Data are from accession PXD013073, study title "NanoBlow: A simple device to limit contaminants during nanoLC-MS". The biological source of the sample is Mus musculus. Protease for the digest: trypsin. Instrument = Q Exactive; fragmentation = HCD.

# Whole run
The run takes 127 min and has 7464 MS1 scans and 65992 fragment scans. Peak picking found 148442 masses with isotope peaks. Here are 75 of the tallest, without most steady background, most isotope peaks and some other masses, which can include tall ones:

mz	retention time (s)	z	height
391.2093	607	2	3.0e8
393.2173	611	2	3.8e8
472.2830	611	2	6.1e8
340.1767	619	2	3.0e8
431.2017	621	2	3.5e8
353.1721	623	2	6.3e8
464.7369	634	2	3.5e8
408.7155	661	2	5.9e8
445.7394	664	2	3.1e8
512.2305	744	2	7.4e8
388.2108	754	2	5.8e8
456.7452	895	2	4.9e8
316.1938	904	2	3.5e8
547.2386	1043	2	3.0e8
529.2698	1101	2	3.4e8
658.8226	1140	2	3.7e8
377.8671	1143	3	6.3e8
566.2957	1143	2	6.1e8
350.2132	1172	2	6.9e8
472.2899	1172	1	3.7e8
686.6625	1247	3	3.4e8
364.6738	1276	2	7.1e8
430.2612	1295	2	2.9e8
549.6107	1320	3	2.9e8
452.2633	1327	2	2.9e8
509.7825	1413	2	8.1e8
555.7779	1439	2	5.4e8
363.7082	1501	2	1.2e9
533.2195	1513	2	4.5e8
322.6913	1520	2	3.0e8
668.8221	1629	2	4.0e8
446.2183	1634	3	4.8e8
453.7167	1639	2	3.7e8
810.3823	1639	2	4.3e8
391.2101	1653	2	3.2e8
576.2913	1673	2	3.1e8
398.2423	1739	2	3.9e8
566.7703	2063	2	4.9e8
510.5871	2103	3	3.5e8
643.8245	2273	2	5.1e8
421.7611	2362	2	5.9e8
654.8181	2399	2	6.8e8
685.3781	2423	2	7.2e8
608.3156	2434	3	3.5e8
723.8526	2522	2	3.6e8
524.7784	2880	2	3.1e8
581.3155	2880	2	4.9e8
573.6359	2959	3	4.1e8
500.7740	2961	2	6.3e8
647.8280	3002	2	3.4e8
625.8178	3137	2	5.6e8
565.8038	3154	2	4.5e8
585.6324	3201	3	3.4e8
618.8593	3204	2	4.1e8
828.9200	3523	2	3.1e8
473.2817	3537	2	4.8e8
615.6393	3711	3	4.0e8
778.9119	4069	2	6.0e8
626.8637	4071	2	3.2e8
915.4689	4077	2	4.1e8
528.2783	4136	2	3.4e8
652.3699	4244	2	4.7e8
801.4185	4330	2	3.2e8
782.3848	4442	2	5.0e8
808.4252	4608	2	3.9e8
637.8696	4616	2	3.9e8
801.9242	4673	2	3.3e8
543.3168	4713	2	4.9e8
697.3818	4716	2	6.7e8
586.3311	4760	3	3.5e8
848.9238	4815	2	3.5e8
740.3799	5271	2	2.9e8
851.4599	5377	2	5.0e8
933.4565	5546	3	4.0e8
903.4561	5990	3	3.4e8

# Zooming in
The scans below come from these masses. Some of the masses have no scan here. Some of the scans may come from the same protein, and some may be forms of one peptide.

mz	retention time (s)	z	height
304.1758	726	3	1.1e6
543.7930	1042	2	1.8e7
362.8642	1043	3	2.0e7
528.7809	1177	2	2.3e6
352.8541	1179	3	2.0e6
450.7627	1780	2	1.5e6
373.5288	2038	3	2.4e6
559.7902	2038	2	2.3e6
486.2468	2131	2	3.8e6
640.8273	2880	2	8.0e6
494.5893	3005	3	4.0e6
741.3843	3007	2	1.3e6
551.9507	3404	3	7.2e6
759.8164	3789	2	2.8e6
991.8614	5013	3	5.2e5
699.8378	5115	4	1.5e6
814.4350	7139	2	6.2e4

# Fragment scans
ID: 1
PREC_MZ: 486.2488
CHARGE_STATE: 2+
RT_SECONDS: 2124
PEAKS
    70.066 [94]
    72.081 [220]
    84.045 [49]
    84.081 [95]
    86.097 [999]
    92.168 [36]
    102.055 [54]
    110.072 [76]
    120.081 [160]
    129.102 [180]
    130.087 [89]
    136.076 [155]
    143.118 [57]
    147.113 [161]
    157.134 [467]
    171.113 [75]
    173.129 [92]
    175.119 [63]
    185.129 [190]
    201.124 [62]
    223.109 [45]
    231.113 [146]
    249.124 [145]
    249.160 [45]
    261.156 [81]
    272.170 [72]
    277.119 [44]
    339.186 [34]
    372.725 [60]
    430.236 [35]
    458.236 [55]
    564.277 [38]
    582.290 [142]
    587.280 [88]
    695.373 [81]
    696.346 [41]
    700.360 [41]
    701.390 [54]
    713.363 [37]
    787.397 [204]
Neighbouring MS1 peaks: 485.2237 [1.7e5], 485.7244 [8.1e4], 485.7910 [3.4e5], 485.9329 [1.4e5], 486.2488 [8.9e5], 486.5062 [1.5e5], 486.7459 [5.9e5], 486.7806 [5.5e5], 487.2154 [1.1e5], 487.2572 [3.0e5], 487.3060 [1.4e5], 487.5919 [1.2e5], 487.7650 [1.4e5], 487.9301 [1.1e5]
Rank 1: EFLGTYNK, 0.99
Annotation: 147.113 is y1 | 261.156 is y2 | 582.290 is y5 | 695.373 is y6 | 277.119 is b2 | 129.102 is y1-18 | 130.087 is y1-17 | 564.277 is y5-18 | 339.186 is y6-18(2+) | 102.055 is a1 | 249.124 is a2 | 143.118 is int LG-28 | 171.113 is int LG | 84.045 is Imm-E-18 | 84.081 is Imm-K-17 | 86.097 is Imm-L/I | 120.081 is Imm-F | 136.076 is Imm-Y

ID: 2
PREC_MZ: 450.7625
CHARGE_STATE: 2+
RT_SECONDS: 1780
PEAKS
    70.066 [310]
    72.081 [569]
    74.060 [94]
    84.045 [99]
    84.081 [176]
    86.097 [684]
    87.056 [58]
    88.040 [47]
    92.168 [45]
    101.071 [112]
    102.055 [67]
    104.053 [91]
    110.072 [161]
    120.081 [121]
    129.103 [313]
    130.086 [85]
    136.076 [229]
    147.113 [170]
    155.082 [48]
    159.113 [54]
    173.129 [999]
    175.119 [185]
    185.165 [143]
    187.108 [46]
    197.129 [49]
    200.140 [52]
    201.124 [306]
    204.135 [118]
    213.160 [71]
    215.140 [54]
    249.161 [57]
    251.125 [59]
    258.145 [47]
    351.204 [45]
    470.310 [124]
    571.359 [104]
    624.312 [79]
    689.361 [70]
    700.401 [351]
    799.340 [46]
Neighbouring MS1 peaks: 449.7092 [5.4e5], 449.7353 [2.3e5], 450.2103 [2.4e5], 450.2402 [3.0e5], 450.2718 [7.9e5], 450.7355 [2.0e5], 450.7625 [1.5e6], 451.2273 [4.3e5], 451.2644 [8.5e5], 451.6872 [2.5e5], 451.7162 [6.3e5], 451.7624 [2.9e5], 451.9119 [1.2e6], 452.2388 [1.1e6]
Rank 1: TVETPVVR, 0.99
Annotation: 175.119 is y1 | 470.310 is y4 | 571.359 is y5 | 700.401 is y6 | 201.124 is b2 | 74.060 is a1 | 173.129 is a2 | 197.129 is int PV | 70.066 is Imm-P | 72.081 is Imm-V | 84.045 is Imm-E-18 | 102.055 is Imm-E

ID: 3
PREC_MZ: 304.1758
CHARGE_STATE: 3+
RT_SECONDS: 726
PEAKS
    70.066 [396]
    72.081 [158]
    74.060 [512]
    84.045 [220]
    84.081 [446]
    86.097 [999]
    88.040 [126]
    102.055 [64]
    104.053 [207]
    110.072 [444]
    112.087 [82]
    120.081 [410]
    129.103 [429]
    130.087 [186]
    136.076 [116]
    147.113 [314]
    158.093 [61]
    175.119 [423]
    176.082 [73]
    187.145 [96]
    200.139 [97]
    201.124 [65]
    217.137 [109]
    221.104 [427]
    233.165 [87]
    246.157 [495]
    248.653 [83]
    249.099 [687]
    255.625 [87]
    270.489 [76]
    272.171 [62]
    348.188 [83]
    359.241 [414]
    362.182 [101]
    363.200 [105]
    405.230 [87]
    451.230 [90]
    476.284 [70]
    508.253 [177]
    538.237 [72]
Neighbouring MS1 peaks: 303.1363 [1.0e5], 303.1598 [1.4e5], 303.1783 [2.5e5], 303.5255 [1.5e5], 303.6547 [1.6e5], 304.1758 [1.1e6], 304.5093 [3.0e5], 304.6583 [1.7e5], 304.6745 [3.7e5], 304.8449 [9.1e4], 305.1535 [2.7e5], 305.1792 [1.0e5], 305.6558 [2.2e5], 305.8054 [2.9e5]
Rank 1: RDEHLLK, 0.75; else anything else, 0.25
Annotation: 147.113 is y1 | 74.060 is y1(2+) | 187.145 is y3(2+) | 538.237 is b4 | 129.103 is y1-18 | 130.087 is y1-17 | 84.045 is Imm-E-18 | 84.081 is Imm-K-17 | 86.097 is Imm-L/I | 88.040 is Imm-D | 102.055 is Imm-E | 110.072 is Imm-H | 112.087 is Imm-R-17

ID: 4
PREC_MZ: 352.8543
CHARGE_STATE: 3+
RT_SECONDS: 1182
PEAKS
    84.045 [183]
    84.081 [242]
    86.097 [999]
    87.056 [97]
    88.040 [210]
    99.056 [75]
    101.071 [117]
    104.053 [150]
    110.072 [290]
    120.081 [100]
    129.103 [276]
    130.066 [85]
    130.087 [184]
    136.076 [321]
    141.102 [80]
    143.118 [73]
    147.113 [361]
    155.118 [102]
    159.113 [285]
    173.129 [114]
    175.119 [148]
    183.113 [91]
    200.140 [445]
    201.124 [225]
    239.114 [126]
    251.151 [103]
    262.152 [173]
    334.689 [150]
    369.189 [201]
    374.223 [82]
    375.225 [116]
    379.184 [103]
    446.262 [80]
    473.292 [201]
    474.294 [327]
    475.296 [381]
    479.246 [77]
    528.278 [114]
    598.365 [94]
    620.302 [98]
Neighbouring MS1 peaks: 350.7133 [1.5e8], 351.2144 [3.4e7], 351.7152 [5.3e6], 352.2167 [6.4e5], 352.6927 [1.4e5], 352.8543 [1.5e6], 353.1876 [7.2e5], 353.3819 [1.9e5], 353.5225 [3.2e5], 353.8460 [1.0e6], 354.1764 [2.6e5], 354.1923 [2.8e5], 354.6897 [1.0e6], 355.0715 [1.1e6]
Rank 1: VTHELQAMK, 0.70; else anything else, 0.30
Annotation: 147.113 is y1 | 479.246 is y8(2+) | 201.124 is b2 | 129.103 is y1-18 | 130.087 is y1-17 | 183.113 is b2-18 | 173.129 is a2 | 84.045 is Imm-E-18 | 84.081 is Imm-K-17 | 86.097 is Imm-L/I | 101.071 is Imm-Q | 104.053 is Imm-M | 110.072 is Imm-H

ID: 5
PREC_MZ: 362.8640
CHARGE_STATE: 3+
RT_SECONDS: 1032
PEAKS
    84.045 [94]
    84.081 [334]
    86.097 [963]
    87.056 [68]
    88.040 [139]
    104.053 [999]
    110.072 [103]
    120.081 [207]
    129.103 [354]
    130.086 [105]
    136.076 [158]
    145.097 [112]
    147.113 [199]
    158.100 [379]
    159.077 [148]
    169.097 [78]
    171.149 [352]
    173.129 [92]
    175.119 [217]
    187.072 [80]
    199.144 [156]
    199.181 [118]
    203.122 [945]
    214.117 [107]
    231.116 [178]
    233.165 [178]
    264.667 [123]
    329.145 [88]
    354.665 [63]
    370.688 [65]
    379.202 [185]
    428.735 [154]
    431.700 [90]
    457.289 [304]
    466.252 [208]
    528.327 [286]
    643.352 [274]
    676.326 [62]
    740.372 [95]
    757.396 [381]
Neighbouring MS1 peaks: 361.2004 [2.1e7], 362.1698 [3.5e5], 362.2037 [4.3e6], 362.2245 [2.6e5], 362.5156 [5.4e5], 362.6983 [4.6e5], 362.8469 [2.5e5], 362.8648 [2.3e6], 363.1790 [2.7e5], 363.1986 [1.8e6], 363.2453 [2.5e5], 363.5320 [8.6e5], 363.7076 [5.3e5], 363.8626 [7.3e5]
Rank 1: MVVNDAGRPK, 0.99
Annotation: 147.113 is y1 | 457.289 is y4 | 528.327 is y5 | 264.667 is y5(2+) | 643.352 is y6 | 757.396 is y7 | 379.202 is y7(2+) | 428.735 is y8(2+) | 231.116 is b2 | 129.103 is y1-18 | 130.086 is y1-17 | 740.372 is y7-17 | 370.688 is y7-17(2+) | 203.122 is a2 | 159.077 is int DA-28 | 171.149 is int VV-28 | 187.072 is int DA | 199.144 is int VV | 214.117 is int VN | 329.145 is int VND | 84.081 is Imm-K-17 | 87.056 is Imm-N | 88.040 is Imm-D | 104.053 is Imm-M

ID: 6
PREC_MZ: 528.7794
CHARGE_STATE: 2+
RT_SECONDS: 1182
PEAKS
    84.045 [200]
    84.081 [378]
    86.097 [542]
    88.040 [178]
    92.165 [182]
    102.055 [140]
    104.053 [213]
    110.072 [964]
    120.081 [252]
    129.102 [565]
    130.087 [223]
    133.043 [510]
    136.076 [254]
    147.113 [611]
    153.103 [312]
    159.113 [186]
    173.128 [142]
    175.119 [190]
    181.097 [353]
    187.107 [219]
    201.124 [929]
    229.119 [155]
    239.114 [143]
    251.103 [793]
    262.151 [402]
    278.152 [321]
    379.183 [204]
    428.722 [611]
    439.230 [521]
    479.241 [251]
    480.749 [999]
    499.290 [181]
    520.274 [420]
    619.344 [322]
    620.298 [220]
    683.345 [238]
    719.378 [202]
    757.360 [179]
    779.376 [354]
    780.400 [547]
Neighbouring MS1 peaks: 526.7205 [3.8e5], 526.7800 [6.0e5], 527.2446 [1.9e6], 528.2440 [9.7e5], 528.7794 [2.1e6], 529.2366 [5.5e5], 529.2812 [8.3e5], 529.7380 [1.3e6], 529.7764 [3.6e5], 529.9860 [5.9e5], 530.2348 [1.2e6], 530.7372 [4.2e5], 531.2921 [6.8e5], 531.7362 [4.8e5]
Rank 1: VTHELQAMK, 0.99
Annotation: 147.113 is y1 | 278.152 is y2 | 719.378 is y6 | 428.722 is y7(2+) | 479.241 is y8(2+) | 201.124 is b2 | 129.102 is y1-18 | 130.087 is y1-17 | 173.128 is a2 | 84.045 is Imm-E-18 | 84.081 is Imm-K-17 | 86.097 is Imm-L/I | 102.055 is Imm-E | 104.053 is Imm-M | 110.072 is Imm-H

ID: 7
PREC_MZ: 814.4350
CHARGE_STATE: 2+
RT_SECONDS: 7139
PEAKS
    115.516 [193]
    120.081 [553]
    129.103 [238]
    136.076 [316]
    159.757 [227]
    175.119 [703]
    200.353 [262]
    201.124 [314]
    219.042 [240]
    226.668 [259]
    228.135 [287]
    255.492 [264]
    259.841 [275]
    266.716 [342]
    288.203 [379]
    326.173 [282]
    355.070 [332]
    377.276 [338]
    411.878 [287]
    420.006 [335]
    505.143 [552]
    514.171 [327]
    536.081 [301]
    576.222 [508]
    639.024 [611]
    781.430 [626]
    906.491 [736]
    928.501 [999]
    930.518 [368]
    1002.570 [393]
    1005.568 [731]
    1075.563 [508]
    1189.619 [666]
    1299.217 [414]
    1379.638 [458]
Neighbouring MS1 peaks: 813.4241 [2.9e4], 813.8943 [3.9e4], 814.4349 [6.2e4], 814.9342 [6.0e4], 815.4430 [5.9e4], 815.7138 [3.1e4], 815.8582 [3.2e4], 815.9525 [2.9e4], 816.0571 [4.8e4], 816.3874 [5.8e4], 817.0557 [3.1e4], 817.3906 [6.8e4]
Rank 1: [-17.0265]-QTLLNFFQDLHIR, 0.99
Annotation: 175.119 is y1 | 288.203 is y2 | 781.430 is y6 | 928.501 is y7 | 1075.563 is y8 | 1189.619 is y9 | 326.173 is b3 | 120.081 is Imm-F

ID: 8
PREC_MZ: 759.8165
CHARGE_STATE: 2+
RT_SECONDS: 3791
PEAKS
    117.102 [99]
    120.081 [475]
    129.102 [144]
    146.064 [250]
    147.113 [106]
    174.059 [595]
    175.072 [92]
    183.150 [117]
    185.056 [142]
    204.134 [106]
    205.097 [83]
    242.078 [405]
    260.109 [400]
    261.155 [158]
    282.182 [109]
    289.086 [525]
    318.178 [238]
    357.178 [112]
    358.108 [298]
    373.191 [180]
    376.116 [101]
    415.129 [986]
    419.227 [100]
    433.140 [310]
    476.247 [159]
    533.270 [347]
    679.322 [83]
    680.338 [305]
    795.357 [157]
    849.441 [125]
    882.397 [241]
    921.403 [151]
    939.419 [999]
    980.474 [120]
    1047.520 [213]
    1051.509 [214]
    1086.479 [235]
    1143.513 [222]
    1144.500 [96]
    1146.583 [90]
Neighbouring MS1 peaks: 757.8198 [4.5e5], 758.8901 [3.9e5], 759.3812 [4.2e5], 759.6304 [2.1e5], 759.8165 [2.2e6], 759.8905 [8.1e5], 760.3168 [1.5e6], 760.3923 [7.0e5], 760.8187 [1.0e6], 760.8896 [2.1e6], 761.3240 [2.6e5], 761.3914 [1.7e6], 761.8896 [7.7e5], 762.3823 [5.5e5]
Rank 1: [+42.0106]-MDSGFGSDFGGTGGGK, 0.99
Annotation: 147.113 is y1 | 204.134 is y2 | 261.155 is y3 | 318.178 is y4 | 419.227 is y5 | 476.247 is y6 | 533.270 is y7 | 680.338 is y8 | 795.357 is y9 | 882.397 is y10 | 939.419 is y11 | 1086.479 is y12 | 1143.513 is y13 | 174.059 is b1 | 289.086 is b2 | 376.116 is b3 | 433.140 is b4 | 129.102 is y1-18 | 921.403 is y11-18 | 358.108 is b3-18 | 415.129 is b4-18 | 146.064 is a1 | 205.097 is int GF | 120.081 is Imm-F

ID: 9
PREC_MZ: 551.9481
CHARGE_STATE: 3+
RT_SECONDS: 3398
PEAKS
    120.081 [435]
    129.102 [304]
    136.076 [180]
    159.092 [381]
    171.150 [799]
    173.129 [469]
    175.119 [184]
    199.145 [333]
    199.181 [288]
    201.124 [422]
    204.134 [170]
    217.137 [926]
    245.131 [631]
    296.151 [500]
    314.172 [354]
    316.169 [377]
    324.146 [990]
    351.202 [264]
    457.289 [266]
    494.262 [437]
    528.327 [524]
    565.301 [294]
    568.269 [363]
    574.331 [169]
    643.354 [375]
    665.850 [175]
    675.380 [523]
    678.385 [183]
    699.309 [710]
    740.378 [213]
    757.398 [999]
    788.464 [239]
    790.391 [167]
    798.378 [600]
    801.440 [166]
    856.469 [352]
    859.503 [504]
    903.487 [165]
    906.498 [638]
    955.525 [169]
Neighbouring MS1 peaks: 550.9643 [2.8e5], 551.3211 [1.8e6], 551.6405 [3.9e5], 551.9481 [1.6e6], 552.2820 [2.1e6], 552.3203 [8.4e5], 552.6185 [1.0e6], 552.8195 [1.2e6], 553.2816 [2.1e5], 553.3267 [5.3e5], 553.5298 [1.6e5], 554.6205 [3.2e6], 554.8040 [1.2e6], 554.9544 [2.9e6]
Relative to scan 5, this peptide measures about 567.25 Da heavier. The peaks in common include scan 5's y4, y5, y6 and y7. Shifted by that mass: scan 5's b2 to 798.378 (b6 here).
Rank 1: HWPFMVVNDAGRPK, 0.99
Annotation: 457.289 is y4 | 528.327 is y5 | 643.354 is y6 | 757.398 is y7 | 856.469 is y8 | 665.850 is y12(2+) | 324.146 is b2 | 568.269 is b4 | 699.309 is b5 | 798.378 is b6 | 129.102 is y1-18 | 740.378 is y7-17 | 296.151 is a2 | 171.150 is int VV-28 | 199.145 is int VV | 245.131 is int PF | 120.081 is Imm-F | 159.092 is Imm-W

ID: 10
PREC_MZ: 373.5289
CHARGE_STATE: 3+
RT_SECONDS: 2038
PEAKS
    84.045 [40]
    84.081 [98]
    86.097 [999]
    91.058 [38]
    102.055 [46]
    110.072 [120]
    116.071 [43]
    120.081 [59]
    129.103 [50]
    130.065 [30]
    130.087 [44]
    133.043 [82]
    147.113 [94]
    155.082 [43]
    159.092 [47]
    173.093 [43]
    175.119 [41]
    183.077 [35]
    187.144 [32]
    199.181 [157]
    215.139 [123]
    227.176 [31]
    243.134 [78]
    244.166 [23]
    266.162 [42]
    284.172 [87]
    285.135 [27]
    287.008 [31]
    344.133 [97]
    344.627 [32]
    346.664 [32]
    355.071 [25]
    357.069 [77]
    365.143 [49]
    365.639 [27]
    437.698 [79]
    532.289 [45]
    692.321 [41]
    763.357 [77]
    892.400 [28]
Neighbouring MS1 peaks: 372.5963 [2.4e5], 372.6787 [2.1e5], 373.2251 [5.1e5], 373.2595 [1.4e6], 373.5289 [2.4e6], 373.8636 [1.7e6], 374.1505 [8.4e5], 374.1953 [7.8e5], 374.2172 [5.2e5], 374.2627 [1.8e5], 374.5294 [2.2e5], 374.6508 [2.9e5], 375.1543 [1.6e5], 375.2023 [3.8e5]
Rank 1: LLEAC[+57.0215]TFHK, 0.99
Annotation: 147.113 is y1 | 284.172 is y2 | 532.289 is y4 | 692.321 is y5 | 346.664 is y5(2+) | 763.357 is y6 | 892.400 is y7 | 227.176 is b2 | 129.103 is y1-18 | 130.087 is y1-17 | 266.162 is y2-18 | 437.698 is y7-18(2+) | 199.181 is a2 | 215.139 is int LE-28 | 243.134 is int LE | 285.135 is int FH | 84.045 is Imm-E-18 | 84.081 is Imm-K-17 | 86.097 is Imm-L/I | 102.055 is Imm-E | 110.072 is Imm-H | 120.081 is Imm-F | 133.043 is Imm-C(cam)

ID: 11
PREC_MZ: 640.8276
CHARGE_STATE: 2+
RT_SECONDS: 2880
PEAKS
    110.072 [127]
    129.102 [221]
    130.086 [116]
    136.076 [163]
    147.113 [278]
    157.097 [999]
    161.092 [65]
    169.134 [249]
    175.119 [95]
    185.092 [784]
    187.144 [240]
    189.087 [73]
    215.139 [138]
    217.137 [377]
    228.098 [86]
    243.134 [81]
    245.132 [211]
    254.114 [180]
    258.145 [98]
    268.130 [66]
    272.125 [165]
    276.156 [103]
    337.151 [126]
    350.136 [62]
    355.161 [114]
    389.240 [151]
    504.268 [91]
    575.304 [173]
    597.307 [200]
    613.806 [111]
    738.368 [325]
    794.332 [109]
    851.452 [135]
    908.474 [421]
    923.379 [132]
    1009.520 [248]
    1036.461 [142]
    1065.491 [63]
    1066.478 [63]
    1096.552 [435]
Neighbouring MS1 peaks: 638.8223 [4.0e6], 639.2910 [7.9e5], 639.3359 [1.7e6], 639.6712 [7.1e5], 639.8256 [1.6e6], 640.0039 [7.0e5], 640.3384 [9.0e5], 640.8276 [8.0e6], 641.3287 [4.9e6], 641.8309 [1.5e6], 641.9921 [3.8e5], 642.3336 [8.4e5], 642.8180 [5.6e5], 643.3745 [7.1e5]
Rank 1: TVNLDPHDLEK, 0.99
Annotation: 147.113 is y1 | 276.156 is y2 | 389.240 is y3 | 504.268 is y4 | 129.102 is y1-18 | 130.086 is y1-17 | 258.145 is y2-18 | 110.072 is Imm-H

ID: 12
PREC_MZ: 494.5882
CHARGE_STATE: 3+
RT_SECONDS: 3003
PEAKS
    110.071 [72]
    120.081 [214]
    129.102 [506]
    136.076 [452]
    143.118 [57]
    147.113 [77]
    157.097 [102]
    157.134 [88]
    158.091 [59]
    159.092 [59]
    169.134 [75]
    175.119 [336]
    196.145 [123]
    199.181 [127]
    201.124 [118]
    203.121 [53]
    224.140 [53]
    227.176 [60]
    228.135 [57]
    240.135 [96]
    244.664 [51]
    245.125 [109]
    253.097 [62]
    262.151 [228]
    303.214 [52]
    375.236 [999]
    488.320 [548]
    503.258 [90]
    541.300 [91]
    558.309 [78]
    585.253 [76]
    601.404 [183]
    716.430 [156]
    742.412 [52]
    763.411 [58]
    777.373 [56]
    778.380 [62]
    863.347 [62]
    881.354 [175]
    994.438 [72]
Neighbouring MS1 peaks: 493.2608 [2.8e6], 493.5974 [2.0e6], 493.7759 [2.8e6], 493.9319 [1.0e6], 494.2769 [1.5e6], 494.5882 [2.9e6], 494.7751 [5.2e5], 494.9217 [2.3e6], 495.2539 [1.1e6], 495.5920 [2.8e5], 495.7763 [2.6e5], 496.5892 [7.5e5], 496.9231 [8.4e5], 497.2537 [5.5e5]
Rank 1: EKEESYDLILSR, 0.99
Annotation: 175.119 is y1 | 262.151 is y2 | 375.236 is y3 | 488.320 is y4 | 244.664 is y4(2+) | 601.404 is y5 | 716.430 is y6 | 881.354 is b7 | 994.438 is b8 | 158.091 is y1-17 | 245.125 is y2-17 | 240.135 is b2-18 | 585.253 is b5-18 | 863.347 is b7-18 | 199.181 is int LI-28 | 201.124 is int LS | 227.176 is int LI | 136.076 is Imm-Y

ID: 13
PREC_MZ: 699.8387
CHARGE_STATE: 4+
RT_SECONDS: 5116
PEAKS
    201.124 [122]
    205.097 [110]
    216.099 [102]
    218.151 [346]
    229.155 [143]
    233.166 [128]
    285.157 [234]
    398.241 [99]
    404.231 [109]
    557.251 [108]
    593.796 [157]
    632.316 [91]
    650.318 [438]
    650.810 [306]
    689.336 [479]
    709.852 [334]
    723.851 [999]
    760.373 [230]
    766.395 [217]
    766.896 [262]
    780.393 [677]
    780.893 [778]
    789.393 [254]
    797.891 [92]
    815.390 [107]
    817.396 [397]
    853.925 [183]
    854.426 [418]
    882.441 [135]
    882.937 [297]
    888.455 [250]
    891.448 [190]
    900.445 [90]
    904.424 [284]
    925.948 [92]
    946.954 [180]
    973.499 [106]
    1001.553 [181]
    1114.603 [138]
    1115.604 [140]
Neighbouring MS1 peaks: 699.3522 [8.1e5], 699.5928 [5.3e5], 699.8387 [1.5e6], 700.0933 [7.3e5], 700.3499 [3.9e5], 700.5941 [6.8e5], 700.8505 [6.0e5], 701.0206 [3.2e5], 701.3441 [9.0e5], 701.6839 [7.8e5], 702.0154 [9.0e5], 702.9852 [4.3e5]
Rank 1: SGAFGHLFRPDNFIFGQ[+0.9840]SGAGNNWAK, 0.80; else SGAFGHLFRPDNFIFGQSGAGNNWAK via the M+1 peak, 0.10
Annotation (top candidate): 218.151 is y2 | 404.231 is y3 | 632.316 is y5 | 689.336 is y6 | 760.373 is y7 | 904.424 is y9 | 216.099 is b3 | 557.251 is b6 | 817.396 is b8 | 973.499 is b9 | 650.318 is b12(2+) | 723.851 is b13(2+) | 780.393 is b14(2+) | 853.925 is b15(2+) | 882.441 is b16(2+) | 946.954 is b17(2+) | 201.124 is y2-17 | 205.097 is int FG | 780.893 is b14(2+) M+1

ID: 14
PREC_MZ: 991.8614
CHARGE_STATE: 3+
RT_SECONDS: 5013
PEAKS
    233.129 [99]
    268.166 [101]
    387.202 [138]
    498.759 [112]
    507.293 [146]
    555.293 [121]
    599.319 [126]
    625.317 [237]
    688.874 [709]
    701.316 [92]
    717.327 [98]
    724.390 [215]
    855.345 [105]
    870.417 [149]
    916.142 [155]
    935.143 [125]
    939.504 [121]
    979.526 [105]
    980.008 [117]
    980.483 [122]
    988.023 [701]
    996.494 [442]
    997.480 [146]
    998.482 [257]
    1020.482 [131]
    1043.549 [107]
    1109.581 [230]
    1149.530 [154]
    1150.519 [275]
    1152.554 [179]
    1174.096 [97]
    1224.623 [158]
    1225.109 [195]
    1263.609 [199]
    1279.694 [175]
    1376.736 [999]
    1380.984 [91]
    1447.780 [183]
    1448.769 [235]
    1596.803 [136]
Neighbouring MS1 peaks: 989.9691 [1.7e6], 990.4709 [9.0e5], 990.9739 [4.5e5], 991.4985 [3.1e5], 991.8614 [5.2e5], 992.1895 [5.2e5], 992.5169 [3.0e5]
Rank 1: GLGPSLTEDQPGPYLAPGLLGSNIHQQGR via the M+1 peak, 0.90
Annotation: 625.317 is y5 | 996.494 is y9 | 498.759 is y9(2+) | 1109.581 is y10 | 555.293 is y10(2+) | 1279.694 is y12 | 1376.736 is y13 | 688.874 is y13(2+) | 1447.780 is y14 | 724.390 is y14(2+) | 939.504 is y18(2+) | 988.023 is y19(2+) | 1174.096 is y22(2+) | 1224.623 is y23(2+) | 870.417 is b9 | 998.482 is b10 | 1152.554 is b12 | 1596.803 is b16 | 979.526 is y19-17(2+) | 1043.549 is y20-17(2+) | 507.293 is b6-18 | 980.483 is b10-18 | 268.166 is int LGP | 599.319 is int PGPYLA

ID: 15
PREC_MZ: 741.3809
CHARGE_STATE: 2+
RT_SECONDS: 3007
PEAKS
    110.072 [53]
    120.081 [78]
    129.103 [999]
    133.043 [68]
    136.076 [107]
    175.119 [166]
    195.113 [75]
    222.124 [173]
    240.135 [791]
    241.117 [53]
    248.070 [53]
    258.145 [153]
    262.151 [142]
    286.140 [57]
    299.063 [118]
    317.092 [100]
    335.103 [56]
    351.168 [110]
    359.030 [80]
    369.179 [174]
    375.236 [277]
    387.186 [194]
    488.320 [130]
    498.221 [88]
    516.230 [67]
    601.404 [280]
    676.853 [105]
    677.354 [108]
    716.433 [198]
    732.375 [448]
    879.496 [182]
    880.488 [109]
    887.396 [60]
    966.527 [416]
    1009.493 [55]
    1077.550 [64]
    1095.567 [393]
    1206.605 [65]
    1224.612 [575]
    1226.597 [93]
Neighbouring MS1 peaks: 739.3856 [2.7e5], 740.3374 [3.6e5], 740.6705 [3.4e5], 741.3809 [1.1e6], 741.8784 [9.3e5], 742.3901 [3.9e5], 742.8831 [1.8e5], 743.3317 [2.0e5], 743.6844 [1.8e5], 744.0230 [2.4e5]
Same neutral mass as scan 12, in a different charge state and at about the same time. Shared peaks include that scan's y1, y2, y3, y4, y5 and y6.
Rank 1: EKEESYDLILSR, 0.99
Annotation: 175.119 is y1 | 262.151 is y2 | 375.236 is y3 | 488.320 is y4 | 601.404 is y5 | 716.433 is y6 | 879.496 is y7 | 966.527 is y8 | 1095.567 is y9 | 1224.612 is y10 | 676.853 is y11(2+) | 258.145 is b2 | 387.186 is b3 | 516.230 is b4 | 1077.550 is y9-18 | 1206.605 is y10-18 | 240.135 is b2-18 | 241.117 is b2-17 | 369.179 is b3-18 | 498.221 is b4-18 | 732.375 is parent-18(2+) | 136.076 is Imm-Y | 677.354 is y11(2+) M+1

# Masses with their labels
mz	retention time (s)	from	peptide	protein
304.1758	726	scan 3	RDEHLLK (uncertain)	Kpna3 (or a close relative), if the peptide is right
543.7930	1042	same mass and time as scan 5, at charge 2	MVVNDAGRPK	Hspa8
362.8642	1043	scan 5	MVVNDAGRPK	Hspa8
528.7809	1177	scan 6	VTHELQAMK	Psmc3
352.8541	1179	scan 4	VTHELQAMK (uncertain)	Psmc3, if the peptide is right
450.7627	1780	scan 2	TVETPVVR	Armt1
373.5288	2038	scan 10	LLEAC[+57.0215]TFHK	Tf
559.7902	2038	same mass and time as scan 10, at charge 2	LLEAC[+57.0215]TFHK	Tf
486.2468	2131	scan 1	EFLGTYNK	Timm9
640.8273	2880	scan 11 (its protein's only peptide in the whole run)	TVNLDPHDLEK	Armcx4 (rests on one peptide)
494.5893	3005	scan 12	EKEESYDLILSR	Gsta4
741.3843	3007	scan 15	EKEESYDLILSR	Gsta4
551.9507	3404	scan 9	HWPFMVVNDAGRPK	Hspa8
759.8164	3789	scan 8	[+42.0106]-MDSGFGSDFGGTGGGK	Timm13
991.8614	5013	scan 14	GLGPSLTEDQPGPYLAPGLLGSNIHQQGR via the M+1 peak	-
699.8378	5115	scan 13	SGAFGHLFRPDNFIFGQ[+0.9840]SGAGNNWAK (modification uncertain)	Tubb3
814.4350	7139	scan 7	[-17.0265]-QTLLNFFQDLHIR	Oscp1

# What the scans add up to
- Scans 5 and 9: 2 peptides of Heat shock cognate 71 kDa protein (Hspa8, P63017). These scans cover residues 89-102 of its 646 residues.